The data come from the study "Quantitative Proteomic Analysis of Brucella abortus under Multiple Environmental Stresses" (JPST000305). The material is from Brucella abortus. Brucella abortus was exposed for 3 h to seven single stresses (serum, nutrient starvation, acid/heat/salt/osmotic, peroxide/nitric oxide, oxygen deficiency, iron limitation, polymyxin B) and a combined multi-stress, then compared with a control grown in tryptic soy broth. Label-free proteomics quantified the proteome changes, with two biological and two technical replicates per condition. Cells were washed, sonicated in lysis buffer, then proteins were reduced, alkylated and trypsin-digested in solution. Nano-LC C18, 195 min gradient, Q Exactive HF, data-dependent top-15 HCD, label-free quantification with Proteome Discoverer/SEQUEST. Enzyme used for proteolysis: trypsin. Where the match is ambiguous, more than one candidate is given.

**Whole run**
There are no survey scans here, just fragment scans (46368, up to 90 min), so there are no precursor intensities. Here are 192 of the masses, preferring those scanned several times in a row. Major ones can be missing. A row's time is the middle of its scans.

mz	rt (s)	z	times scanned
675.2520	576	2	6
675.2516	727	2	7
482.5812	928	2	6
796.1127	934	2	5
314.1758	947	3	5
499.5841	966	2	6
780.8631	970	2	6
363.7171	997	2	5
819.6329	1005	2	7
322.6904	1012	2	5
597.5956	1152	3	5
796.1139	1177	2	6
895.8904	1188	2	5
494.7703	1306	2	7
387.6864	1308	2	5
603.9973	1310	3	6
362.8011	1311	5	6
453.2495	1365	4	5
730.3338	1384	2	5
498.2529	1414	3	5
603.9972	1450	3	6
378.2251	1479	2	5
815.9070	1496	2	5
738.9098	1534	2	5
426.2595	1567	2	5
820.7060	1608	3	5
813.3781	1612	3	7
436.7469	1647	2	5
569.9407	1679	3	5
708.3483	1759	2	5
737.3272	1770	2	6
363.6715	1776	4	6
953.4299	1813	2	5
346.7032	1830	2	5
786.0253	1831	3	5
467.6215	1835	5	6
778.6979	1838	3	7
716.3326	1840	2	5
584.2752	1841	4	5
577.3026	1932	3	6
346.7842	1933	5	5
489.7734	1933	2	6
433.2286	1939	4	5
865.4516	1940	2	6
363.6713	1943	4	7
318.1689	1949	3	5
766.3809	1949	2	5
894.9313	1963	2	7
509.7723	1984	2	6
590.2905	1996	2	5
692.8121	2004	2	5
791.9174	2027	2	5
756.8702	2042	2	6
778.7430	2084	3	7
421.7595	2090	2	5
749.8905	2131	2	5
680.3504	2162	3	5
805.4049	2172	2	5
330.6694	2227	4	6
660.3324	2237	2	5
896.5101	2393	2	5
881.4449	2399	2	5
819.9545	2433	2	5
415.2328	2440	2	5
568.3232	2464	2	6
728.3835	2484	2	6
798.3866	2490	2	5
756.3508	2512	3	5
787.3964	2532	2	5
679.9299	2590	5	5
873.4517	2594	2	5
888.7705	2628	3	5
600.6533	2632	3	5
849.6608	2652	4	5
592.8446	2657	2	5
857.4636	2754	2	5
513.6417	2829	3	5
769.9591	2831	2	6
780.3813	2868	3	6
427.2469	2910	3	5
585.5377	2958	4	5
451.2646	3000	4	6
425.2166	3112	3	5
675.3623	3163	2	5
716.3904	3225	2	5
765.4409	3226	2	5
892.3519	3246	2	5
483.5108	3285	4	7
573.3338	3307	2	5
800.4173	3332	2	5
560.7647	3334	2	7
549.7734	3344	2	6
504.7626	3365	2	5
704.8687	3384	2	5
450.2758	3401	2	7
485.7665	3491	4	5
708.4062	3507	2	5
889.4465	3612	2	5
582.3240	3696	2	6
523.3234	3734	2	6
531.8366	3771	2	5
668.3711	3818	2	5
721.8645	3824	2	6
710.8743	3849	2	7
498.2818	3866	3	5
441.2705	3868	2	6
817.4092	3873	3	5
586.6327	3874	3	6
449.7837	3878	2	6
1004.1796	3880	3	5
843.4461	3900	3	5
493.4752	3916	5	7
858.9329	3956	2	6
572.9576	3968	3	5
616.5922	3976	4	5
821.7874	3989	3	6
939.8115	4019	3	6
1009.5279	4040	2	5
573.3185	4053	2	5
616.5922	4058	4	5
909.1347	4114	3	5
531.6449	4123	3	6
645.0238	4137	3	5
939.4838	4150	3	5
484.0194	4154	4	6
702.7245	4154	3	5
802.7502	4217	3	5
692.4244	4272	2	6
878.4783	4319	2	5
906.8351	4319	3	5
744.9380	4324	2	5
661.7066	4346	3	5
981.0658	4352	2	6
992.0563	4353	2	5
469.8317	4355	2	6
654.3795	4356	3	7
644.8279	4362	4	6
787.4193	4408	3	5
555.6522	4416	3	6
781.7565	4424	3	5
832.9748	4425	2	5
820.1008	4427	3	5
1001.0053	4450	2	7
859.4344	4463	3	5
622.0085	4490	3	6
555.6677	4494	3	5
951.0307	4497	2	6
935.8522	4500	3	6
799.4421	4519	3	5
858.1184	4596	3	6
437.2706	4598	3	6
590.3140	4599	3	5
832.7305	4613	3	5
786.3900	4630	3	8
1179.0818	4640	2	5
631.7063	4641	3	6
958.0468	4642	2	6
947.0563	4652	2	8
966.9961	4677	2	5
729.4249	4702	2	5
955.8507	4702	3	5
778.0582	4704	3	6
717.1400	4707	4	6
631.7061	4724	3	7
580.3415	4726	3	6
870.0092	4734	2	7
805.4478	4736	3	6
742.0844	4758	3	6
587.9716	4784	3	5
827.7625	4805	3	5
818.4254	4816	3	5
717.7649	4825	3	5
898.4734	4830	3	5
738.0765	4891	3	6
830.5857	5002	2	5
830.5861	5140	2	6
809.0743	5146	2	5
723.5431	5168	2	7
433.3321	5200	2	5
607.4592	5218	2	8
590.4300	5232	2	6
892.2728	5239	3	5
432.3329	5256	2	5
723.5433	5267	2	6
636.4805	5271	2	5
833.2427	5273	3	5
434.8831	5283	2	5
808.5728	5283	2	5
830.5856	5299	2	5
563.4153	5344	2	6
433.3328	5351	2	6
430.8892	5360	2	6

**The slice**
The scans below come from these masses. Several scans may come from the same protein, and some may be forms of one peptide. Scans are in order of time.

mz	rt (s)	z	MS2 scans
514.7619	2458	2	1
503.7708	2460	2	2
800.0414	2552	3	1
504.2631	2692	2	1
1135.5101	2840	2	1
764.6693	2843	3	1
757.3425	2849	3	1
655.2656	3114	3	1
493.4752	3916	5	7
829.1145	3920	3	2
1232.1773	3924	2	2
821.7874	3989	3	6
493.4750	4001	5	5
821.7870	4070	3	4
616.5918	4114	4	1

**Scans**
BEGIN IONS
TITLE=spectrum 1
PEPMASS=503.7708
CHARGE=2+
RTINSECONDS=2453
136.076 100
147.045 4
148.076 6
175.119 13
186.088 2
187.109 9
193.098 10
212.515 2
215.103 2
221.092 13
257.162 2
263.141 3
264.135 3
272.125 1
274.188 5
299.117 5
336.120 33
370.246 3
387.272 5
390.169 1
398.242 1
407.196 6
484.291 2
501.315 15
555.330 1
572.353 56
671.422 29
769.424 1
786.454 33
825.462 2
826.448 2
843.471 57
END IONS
Fragment matches:
* 136.076 = immonium Y
* 175.119 = y1
* 186.088 = int AN
* 187.109 = int DV-CO
* 193.098 = a2
* 215.103 = int DV
* 221.092 = b2
* 257.162 = y2-NH3
* 272.125 = int GDV
* 274.188 = y2
* 336.120 = b3
* 370.246 = y3-NH3
* 387.272 = y3
* 398.242 = int VANL
* 484.291 = y4-NH3
* 501.315 = y4
* 555.330 = y5-NH3
* 572.353 = y5
* 671.422 = y6
* 769.424 = y7-NH3
* 786.454 = y7
* 825.462 = y8-H2O
* 826.448 = y8-NH3
* 843.471 = y8
Candidate sequences: {"YGDVANLVR": "99%"}

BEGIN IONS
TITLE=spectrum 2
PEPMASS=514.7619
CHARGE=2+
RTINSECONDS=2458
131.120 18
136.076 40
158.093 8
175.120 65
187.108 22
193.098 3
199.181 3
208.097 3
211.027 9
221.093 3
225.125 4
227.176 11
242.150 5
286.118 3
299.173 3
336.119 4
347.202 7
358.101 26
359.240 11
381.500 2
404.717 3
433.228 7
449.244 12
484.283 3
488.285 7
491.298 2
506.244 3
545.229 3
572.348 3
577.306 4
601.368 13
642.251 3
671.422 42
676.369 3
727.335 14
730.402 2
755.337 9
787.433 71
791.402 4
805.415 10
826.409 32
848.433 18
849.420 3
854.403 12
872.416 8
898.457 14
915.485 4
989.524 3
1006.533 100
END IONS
Compared with scan 1, the neutral mass is about 21.98 Da heavier. Recurring here: that scan's b2, y1, y5 and y6. Shifted by that mass: that scan's b3 to 358.101.
Fragment matches:
* 136.076 = immonium Y
* 158.093 = y1-NH3
* 175.120 = y1
* 193.098 = a2
* 221.093 = b2
* 299.173 = int ANL
* 358.101 = b3
* 404.717 = y7^2+
* 433.228 = y8^2+
* 484.283 = y4-NH3
* 506.244 = parent-NH3^2+
* 572.348 = y5
* 642.251 = b6
* 671.422 = y6
* 727.335 = a7
* 755.337 = b7
* 791.402 = y7-NH3
* 826.409 = a8
* 848.433 = y8-NH3
* 854.403 = b8
Candidate sequences: {"YGDVANLVR with a sodium ion in place of a proton (+21.982 Da) (unlocalised)": "90%"}

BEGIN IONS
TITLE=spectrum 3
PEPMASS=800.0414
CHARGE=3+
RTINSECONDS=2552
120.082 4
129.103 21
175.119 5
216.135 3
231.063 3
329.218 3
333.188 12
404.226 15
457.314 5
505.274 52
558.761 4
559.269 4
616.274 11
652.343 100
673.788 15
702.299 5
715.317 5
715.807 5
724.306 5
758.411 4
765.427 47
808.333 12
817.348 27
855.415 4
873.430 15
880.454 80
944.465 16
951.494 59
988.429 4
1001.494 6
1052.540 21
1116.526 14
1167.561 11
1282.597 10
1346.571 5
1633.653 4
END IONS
Fragment matches:
* 120.082 = immonium F
* 175.119 = y1
* 216.135 = b2
* 231.063 = int DD
* 329.218 = b3
* 333.188 = y3
* 404.226 = y4
* 457.314 = b4
* 505.274 = y5
* 558.761 = b11^2+
* 616.274 = b12^2+
* 652.343 = y6
* 673.788 = b13^2+
* 715.317 = b14-H2O^2+
* 715.807 = b14-NH3^2+
* 724.306 = b14^2+
* 758.411 = b7
* 765.427 = y7
* 808.333 = b16-H2O^2+
* 817.348 = b16^2+
* 855.415 = b8-H2O
* 873.430 = b8
* 880.454 = y8
* 944.465 = b9
* 951.494 = y9
* 1001.494 = b10
* 1052.540 = y10
* 1116.526 = b11
* 1167.561 = y11
* 1282.597 = y12
* 1346.571 = b13
Candidate sequences: {"KSIKDADDAGDDDTADIFTAASR": "99%"}

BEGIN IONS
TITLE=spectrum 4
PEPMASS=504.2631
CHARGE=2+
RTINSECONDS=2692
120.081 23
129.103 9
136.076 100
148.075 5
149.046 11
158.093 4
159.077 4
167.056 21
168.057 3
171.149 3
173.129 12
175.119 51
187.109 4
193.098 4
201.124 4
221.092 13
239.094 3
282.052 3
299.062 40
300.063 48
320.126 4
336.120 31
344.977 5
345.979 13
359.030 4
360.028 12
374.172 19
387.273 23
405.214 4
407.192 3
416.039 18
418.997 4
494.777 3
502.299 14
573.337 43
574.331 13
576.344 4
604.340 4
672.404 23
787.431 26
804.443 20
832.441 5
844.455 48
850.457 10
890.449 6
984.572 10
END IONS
Relative to scan 1, the neutral mass is about 0.98 Da heavier. Shared peaks include that scan's b2, b3, y1 and y3. Shifted by that mass: that scan's y4 to 502.299, y5 to 573.337, y6 to 672.404, y7 to 787.431, y8 to 844.455.
Fragment matches:
* 136.076 = immonium Y
* 158.093 = y1-NH3
* 175.119 = y1
* 193.098 = a2
* 221.092 = b2
* 336.120 = b3
* 387.273 = y3
* 502.299 = y4
* 573.337 = y5
* 672.404 = y6
* 787.431 = y7
* 844.455 = y8
Candidate sequences: {"YGDVAN[+0.9840]LVR": "99%"}

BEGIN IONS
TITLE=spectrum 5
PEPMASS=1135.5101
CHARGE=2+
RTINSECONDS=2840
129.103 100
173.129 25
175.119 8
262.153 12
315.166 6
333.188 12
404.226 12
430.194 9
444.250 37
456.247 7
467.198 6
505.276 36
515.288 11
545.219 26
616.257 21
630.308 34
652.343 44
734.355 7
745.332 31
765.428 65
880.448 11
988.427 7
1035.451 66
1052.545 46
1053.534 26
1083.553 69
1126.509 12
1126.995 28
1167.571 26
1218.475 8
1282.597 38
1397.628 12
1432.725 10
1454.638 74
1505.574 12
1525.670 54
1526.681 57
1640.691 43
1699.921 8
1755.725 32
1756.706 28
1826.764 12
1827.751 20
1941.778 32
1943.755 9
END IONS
Against scan 3, the neutral mass is about 128.10 Da lighter. The peaks in common include scan 3's y4, y5, y6, y7, y8, y10, y11 and y12. Moved by the same mass: scan 3's b7 to 630.308 (b6 here), b8 to 745.332 (b7 here), b11 to 988.427 (b10 here), b13 to 1218.475 (b12 here).
Fragment matches:
* 173.129 = a2
* 175.119 = y1
* 262.153 = y2
* 315.166 = int KDA
* 333.188 = y3
* 404.226 = y4
* 430.194 = int KDAD
* 444.250 = b4
* 505.276 = y5
* 515.288 = b5
* 630.308 = b6
* 652.343 = y6
* 745.332 = b7
* 765.428 = y7
* 880.448 = y8
* 988.427 = b10
* 1035.451 = y20^2+
* 1052.545 = y10
* 1126.509 = parent-H2O^2+
* 1126.995 = parent-NH3^2+
* 1167.571 = y11
* 1218.475 = b12
* 1282.597 = y12
* 1397.628 = y13
* 1454.638 = y14
* 1505.574 = b15
* 1525.670 = y15
* 1526.681 = y15 iso1
* 1640.691 = y16
* 1755.725 = y17
* 1826.764 = y18
* 1941.778 = y19
Candidate sequences: {"SIKDADDAGDDDTADIFTAASR": "99%"}

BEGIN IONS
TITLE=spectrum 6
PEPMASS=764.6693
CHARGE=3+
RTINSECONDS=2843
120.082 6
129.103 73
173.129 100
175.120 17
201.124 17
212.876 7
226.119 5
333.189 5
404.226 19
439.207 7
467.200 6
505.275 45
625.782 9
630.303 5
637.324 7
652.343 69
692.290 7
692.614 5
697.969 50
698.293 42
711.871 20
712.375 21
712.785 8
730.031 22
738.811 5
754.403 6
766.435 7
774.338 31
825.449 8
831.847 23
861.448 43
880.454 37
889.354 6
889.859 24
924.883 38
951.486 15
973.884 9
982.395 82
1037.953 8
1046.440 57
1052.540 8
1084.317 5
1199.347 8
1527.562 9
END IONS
Relative to scan 5, this peptide measures about 21.98 Da heavier. The peaks in common include that scan's b6, y1, y3, y4, y5, y6, y8 and y10. Moved by the same mass, divided by the ion's charge: scan 5's b15 to 1527.562, y20^2+ to 1046.440.
Fragment matches:
* 120.082 = immonium F
* 173.129 = a2
* 175.120 = y1
* 201.124 = b2
* 333.189 = y3
* 404.226 = y4
* 505.275 = y5
* 630.303 = b6
* 652.343 = y6
* 738.811 = y14^2+
* 774.338 = y15^2+
* 831.847 = y16^2+
* 880.454 = y8
* 889.354 = y17^2+
* 924.883 = y18^2+
* 951.486 = y9
* 973.884 = y19-NH3^2+
* 982.395 = y19^2+
* 1046.440 = y20^2+
* 1052.540 = y10
* 1527.562 = b15
Candidate sequences: {"SIKDADDAGDDDTADIFTAASR plus a sodium ion in place of a proton (+21.982 Da), site not determined": "90%"}

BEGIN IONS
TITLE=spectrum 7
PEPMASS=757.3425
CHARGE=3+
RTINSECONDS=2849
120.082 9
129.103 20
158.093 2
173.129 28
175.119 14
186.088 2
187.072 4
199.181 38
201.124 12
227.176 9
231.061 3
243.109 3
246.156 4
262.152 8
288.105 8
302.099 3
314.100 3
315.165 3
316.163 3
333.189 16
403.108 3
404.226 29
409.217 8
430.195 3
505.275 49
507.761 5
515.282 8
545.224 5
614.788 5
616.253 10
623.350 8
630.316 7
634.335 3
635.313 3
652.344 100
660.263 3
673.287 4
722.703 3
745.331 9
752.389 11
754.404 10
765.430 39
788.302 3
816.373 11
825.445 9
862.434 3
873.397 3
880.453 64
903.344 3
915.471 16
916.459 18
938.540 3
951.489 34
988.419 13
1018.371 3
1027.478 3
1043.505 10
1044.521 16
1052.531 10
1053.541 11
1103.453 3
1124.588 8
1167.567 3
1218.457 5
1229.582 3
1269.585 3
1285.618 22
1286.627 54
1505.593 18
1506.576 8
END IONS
Same neutral mass as scan 5, at another charge and at about the same time. Shared peaks include that scan's y3, y4, y5, y6, y7, y8, y10 and y11.
Fragment matches:
* 120.082 = immonium F
* 158.093 = y1-NH3
* 173.129 = a2
* 175.119 = y1
* 187.072 = int DA
* 201.124 = b2
* 231.061 = int DD
* 262.152 = y2
* 302.099 = int DAD
* 315.165 = int KDA
* 316.163 = y3-NH3
* 333.189 = y3
* 403.108 = int GDDD
* 404.226 = y4
* 430.195 = int KDAD
* 505.275 = y5
* 515.282 = b5
* 630.316 = b6
* 634.335 = y6-H2O
* 635.313 = y6-NH3
* 652.344 = y6
* 660.263 = b13^2+
* 745.331 = b7
* 765.430 = y7
* 816.373 = b8
* 862.434 = y8-H2O
* 873.397 = b9
* 880.453 = y8
* 951.489 = y9
* 988.419 = b10
* 1052.531 = y10
* 1053.541 = y10 iso1
* 1103.453 = b11
* 1167.567 = y11
* 1218.457 = b12
* 1505.593 = b15
Candidate sequences: {"SIKDADDAGDDDTADIFTAASR": "99%"}

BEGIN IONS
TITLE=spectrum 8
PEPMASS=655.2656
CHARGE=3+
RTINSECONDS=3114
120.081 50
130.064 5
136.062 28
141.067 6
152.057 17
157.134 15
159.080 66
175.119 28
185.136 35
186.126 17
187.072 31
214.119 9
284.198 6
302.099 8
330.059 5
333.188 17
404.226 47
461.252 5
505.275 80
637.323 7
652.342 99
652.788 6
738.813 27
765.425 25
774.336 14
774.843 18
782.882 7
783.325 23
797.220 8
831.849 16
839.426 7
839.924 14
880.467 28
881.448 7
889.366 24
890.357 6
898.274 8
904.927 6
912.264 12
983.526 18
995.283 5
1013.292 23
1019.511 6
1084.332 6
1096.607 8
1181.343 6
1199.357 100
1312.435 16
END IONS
Against scan 6, this peptide measures about 328.21 Da lighter. Recurring here: scan 6's y3, y4, y5, y6, y14^2+, y15^2+, y16^2+ and y17^2+. Moved by the same mass: that scan's b6 to 302.099 (b3 here), b15 to 1199.357 (b12 here).
Fragment matches:
* 120.081 = immonium F
* 175.119 = y1
* 187.072 = b2
* 302.099 = b3
* 333.188 = y3
* 404.226 = y4
* 505.275 = y5
* 652.342 = y6
* 652.788 = y12^2+
* 738.813 = y14^2+
* 765.425 = y7
* 774.336 = y15^2+
* 774.843 = y15^2+ iso1
* 797.220 = b8
* 831.849 = y16^2+
* 889.366 = y17^2+
* 995.283 = b10-H2O
* 1013.292 = b10
* 1084.332 = b11
* 1181.343 = b12-H2O
* 1199.357 = b12
* 1312.435 = b13
Candidate sequences: {"DADDAGDDDTADIFTAASR, carrying a sodium ion in place of a proton (+21.982 Da) at an undetermined site": "90%"}

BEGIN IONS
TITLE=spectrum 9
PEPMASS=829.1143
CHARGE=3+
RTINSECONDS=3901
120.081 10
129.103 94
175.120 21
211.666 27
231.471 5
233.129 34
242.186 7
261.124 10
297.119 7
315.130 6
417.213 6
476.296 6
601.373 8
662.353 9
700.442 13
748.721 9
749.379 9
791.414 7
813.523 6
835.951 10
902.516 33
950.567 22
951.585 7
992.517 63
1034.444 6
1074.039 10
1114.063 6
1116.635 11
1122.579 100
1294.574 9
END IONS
Fragment matches:
* 175.120 = y1
* 233.129 = int PY-CO
* 242.186 = b2
* 261.124 = int PY
* 601.373 = y5
* 662.353 = y11^2+
* 700.442 = y6
* 748.721 = y19^3+
* 791.414 = y20^3+
* 813.523 = y7
* 835.951 = y14^2+
* 950.567 = y8
* 992.517 = y17^2+
* 1074.039 = y18^2+
* 1114.063 = y19-NH3^2+
* 1122.579 = y19^2+
Candidate sequences: {"LKPYPTDIYAVHDHLVALIER, carrying a sodium ion in place of a proton (+21.982 Da) at an undetermined site": "90%"}

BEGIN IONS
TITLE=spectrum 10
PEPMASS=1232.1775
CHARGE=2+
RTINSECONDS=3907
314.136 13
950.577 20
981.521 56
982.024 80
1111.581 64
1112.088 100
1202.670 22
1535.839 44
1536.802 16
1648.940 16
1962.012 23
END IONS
Relative to scan 9, the neutral mass is about 21.98 Da lighter. Recurring here: that scan's y8. Moved by the same mass, divided by the ion's charge: scan 9's y17^2+ to 981.521, y19^2+ to 1111.581.
Fragment matches:
* 314.136 = int PTD
* 950.577 = y8
* 981.521 = y17^2+
* 982.024 = y17^2+ iso1
* 1111.581 = y19^2+
* 1112.088 = y19^2+ iso1
* 1202.670 = y10
* 1535.839 = y13
* 1648.940 = y14
* 1962.012 = y17
Candidate sequences: {"LKPYPTDIYAVHDHLVALIER": "90%"}

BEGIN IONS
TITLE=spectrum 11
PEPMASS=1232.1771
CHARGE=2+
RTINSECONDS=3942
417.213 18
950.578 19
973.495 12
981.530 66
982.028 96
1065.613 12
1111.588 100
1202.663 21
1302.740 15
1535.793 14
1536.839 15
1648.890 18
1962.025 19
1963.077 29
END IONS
Same precursor as scan 10. Recurring here: that scan's y8, y10, y17, y17^2+ and y19^2+.
Fragment matches:
* 950.578 = y8
* 981.530 = y17^2+
* 982.028 = y17^2+ iso1
* 1065.613 = y9
* 1111.588 = y19^2+
* 1202.663 = y10
* 1648.890 = y14
* 1962.025 = y17
Candidate sequences: {"LKPYPTDIYAVHDHLVALIER": "90%"}

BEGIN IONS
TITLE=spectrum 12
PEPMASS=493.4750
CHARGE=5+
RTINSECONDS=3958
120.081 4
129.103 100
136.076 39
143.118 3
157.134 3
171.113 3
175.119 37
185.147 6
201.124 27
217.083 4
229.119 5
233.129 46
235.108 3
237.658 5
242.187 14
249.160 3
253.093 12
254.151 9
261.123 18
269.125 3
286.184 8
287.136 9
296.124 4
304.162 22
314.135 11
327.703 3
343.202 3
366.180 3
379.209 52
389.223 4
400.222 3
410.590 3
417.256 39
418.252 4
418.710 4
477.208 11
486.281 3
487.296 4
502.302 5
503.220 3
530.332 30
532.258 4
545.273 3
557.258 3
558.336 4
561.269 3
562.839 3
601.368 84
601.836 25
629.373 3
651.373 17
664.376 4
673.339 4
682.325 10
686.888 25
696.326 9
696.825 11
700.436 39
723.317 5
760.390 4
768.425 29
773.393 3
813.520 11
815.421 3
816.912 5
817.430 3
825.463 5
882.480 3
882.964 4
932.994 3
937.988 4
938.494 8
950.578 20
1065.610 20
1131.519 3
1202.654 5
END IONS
Compared with scan 9, the neutral mass is about 21.98 Da lighter. The peaks in common include scan 9's b2, y1, y5, y6, y7 and y8. Moved by the same mass, divided by the ion's charge: scan 9's y11^2+ to 651.373.
Fragment matches:
* 136.076 = immonium Y
* 143.118 = int AV-CO
* 171.113 = int AV
* 175.119 = y1
* 201.124 = int DI-CO
* 217.083 = int TD
* 229.119 = int DI
* 233.129 = int PY-CO
* 235.108 = int YA
* 242.187 = b2
* 253.093 = int HD
* 261.123 = int PY
* 287.136 = y2-NH3
* 296.124 = int PTD-H2O
* 304.162 = y2
* 314.135 = int PTD
* 366.180 = int DHL
* 400.222 = y3-NH3
* 502.302 = b4
* 530.332 = y4
* 601.368 = y5
* 601.836 = y10^2+
* 651.373 = y11^2+
* 686.888 = y12^2+
* 700.436 = y6
* 768.425 = y13^2+
* 813.520 = y7
* 816.912 = b14-H2O^2+
* 882.480 = y15^2+
* 932.994 = y16^2+
* 950.578 = y8
* 1065.610 = y9
Candidate sequences: {"LKPYPTDIYAVHDHLVALIER": "99%"}

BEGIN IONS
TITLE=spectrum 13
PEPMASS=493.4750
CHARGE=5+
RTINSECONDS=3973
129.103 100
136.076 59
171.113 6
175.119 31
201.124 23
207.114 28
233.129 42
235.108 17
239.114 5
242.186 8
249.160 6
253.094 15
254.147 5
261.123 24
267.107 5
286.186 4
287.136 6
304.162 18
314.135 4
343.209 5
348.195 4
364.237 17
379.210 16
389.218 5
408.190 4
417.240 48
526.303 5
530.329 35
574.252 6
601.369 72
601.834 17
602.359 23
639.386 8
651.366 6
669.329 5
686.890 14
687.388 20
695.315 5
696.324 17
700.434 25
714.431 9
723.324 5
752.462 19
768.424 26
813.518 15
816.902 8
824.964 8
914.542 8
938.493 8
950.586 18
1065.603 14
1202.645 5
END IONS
The same precursor as scan 12 and at about the same time. The peaks in common include that scan's y6, y7, y8, y9, y10^2+, y11^2+, y12^2+ and y13^2+.
Fragment matches:
* 136.076 = immonium Y
* 171.113 = int AV
* 175.119 = y1
* 207.114 = int YA-CO
* 233.129 = int PY-CO
* 235.108 = int YA
* 242.186 = b2
* 253.094 = int HD
* 261.123 = int PY
* 287.136 = y2-NH3
* 304.162 = y2
* 314.135 = int PTD
* 389.218 = int KPY
* 417.240 = y3
* 530.329 = y4
* 574.252 = int PYPTD
* 601.369 = y5
* 601.834 = y10^2+
* 651.366 = y11^2+
* 686.890 = y12^2+
* 687.388 = y12^2+ iso1
* 700.434 = y6
* 768.424 = y13^2+
* 813.518 = y7
* 816.902 = b14-H2O^2+
* 824.964 = y14^2+
* 950.586 = y8
* 1065.603 = y9
* 1202.645 = y10
Candidate sequences: {"LKPYPTDIYAVHDHLVALIER": "99%"}

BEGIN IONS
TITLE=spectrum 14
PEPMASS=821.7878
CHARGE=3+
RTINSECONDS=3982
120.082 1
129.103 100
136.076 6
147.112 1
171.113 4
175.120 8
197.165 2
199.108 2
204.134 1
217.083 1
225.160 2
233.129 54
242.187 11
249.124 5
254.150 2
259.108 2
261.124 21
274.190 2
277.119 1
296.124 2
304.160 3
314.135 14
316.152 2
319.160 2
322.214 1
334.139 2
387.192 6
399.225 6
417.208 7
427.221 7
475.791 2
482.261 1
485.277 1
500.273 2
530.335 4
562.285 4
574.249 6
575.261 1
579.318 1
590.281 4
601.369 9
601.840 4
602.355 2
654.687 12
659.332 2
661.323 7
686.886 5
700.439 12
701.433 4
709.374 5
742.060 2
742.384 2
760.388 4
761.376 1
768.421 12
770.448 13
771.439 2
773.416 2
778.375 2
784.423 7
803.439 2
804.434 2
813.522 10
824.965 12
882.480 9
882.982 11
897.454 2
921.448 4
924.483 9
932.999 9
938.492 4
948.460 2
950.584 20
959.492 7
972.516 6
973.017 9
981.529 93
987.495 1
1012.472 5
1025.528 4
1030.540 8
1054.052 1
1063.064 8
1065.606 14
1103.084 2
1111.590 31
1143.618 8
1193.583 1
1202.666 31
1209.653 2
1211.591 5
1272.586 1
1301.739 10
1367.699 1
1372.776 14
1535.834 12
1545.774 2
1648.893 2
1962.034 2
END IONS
Same neutral mass as scan 10, in a different charge state. The peaks in common include scan 10's y8, y10, y13, y17, y17^2+ and y19^2+.
Fragment matches:
* 136.076 = immonium Y
* 171.113 = int AV
* 175.120 = y1
* 199.108 = int PT
* 217.083 = int TD
* 225.160 = b2-NH3
* 233.129 = int PY-CO
* 242.187 = b2
* 261.124 = int PY
* 296.124 = int PTD-H2O
* 304.160 = y2
* 314.135 = int PTD
* 322.214 = b3-NH3
* 427.221 = int PTDI
* 475.791 = y8^2+
* 485.277 = b4-NH3
* 530.335 = y4
* 574.249 = int PYPTD
* 590.281 = int PTDIY
* 601.369 = y5
* 601.840 = y10^2+
* 661.323 = int PTDIYA
* 686.886 = y12^2+
* 700.439 = y6
* 768.421 = y13^2+
* 813.522 = y7
* 824.965 = y14^2+
* 882.480 = y15^2+
* 882.982 = y15^2+ iso1
* 924.483 = y16-NH3^2+
* 932.999 = y16^2+
* 950.584 = y8
* 972.516 = y17-H2O^2+
* 973.017 = y17-NH3^2+
* 981.529 = y17^2+
* 1054.052 = y18-H2O^2+
* 1063.064 = y18^2+
* 1065.606 = y9
* 1103.084 = y19-NH3^2+
* 1111.590 = y19^2+
* 1202.666 = y10
* 1301.739 = y11
* 1372.776 = y12
* 1535.834 = y13
* 1962.034 = y17
Candidate sequences: {"LKPYPTDIYAVHDHLVALIER": "99%"}

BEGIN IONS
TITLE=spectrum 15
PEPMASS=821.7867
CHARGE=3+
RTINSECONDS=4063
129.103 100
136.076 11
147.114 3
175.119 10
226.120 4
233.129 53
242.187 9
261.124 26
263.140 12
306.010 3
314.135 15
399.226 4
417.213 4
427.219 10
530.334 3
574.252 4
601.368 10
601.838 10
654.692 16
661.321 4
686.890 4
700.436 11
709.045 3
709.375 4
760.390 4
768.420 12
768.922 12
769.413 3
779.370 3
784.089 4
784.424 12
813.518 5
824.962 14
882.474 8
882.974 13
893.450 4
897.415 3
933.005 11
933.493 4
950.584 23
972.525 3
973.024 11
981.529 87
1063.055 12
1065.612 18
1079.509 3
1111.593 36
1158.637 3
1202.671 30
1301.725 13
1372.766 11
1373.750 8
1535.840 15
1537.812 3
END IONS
Same neutral mass as scan 12, in a different charge state, but 2 min later. Shared peaks include that scan's y6, y7, y8, y9, y10^2+, y12^2+, y13^2+ and y16^2+.
Fragment matches:
* 136.076 = immonium Y
* 175.119 = y1
* 233.129 = int PY-CO
* 242.187 = b2
* 261.124 = int PY
* 314.135 = int PTD
* 427.219 = int PTDI
* 530.334 = y4
* 574.252 = int PYPTD
* 601.368 = y5
* 601.838 = y10^2+
* 661.321 = int PTDIYA
* 686.890 = y12^2+
* 700.436 = y6
* 709.045 = y18^3+
* 709.375 = y18^3+ iso1
* 768.420 = y13^2+
* 768.922 = y13^2+ iso1
* 784.089 = y20^3+
* 813.518 = y7
* 824.962 = y14^2+
* 882.474 = b15^2+
* 882.974 = b15^2+ iso1
* 933.005 = y16^2+
* 950.584 = y8
* 972.525 = y17-H2O^2+
* 973.024 = y17-NH3^2+
* 981.529 = y17^2+
* 1063.055 = y18^2+
* 1065.612 = y9
* 1111.593 = y19^2+
* 1202.671 = y10
* 1301.725 = y11
* 1372.766 = y12
* 1535.840 = y13
Candidate sequences: {"LKPYPTDIYAVHDHLVALIER": "99%"}

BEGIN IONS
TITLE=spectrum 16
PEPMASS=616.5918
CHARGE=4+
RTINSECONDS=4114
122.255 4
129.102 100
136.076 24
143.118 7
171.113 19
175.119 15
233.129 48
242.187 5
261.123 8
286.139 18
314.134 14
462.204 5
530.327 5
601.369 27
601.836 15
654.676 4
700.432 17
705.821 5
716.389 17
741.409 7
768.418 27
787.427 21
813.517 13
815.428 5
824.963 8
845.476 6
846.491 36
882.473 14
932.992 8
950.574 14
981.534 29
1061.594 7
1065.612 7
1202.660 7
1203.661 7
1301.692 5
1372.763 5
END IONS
Same neutral mass as scan 15, at another charge. Recurring here: scan 15's y9, y10, y10^2+, y12, y13^2+, y14^2+, y16^2+ and y17^2+.
Fragment matches:
* 136.076 = immonium Y
* 143.118 = int AV-CO
* 171.113 = int AV
* 175.119 = y1
* 233.129 = int PY-CO
* 242.187 = b2
* 261.123 = int PY
* 314.134 = int PTD
* 530.327 = y4
* 601.369 = y5
* 601.836 = y10^2+
* 654.676 = y17^3+
* 700.432 = y6
* 768.418 = y13^2+
* 813.517 = y7
* 815.428 = b7
* 824.963 = y14^2+
* 882.473 = b15^2+
* 932.992 = y16^2+
* 950.574 = y8
* 981.534 = y17^2+
* 1065.612 = y9
* 1202.660 = y10
* 1203.661 = y10 iso1
* 1372.763 = y12
Candidate sequences: {"LKPYPTDIYAVHDHLVALIER": "99%"}

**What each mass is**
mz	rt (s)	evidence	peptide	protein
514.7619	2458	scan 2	YGDVANLVR with a sodium ion in place of a proton (+21.982 Da) (unlocalised)	Dps family protein (Q57AB5)
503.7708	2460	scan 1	YGDVANLVR	Dps family protein (Q57AB5)
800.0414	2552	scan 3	KSIKDADDAGDDDTADIFTAASR	Dps family protein (Q57AB5)
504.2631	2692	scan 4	YGDVAN[+0.9840]LVR	Dps family protein (Q57AB5)
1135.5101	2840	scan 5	SIKDADDAGDDDTADIFTAASR	Dps family protein (Q57AB5)
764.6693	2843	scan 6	SIKDADDAGDDDTADIFTAASR plus a sodium ion in place of a proton (+21.982 Da), site not determined	Dps family protein (Q57AB5)
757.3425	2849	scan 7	SIKDADDAGDDDTADIFTAASR	Dps family protein (Q57AB5)
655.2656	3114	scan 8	DADDAGDDDTADIFTAASR with a sodium ion in place of a proton (+21.982 Da) (unlocalised)	Dps family protein (Q57AB5)
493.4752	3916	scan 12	LKPYPTDIYAVHDHLVALIER	Dps family protein (Q57AB5)
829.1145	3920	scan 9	LKPYPTDIYAVHDHLVALIER with a sodium ion in place of a proton (+21.982 Da) (unlocalised)	Dps family protein (Q57AB5)
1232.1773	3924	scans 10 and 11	LKPYPTDIYAVHDHLVALIER	Dps family protein (Q57AB5)
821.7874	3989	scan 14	LKPYPTDIYAVHDHLVALIER	Dps family protein (Q57AB5)
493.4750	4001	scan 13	LKPYPTDIYAVHDHLVALIER	Dps family protein (Q57AB5)
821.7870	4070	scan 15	LKPYPTDIYAVHDHLVALIER	Dps family protein (Q57AB5)
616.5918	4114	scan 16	LKPYPTDIYAVHDHLVALIER	Dps family protein (Q57AB5)

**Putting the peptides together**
- Scans 1, 2, 3, 4, 5, 6, 7, 8, 9, 10, 11, 12, 13, 14, 15 and 16: 5 peptides of Dps family protein (BruAb1_2123, Q57AB5). These scans cover residues 96-148 of its 165 residues.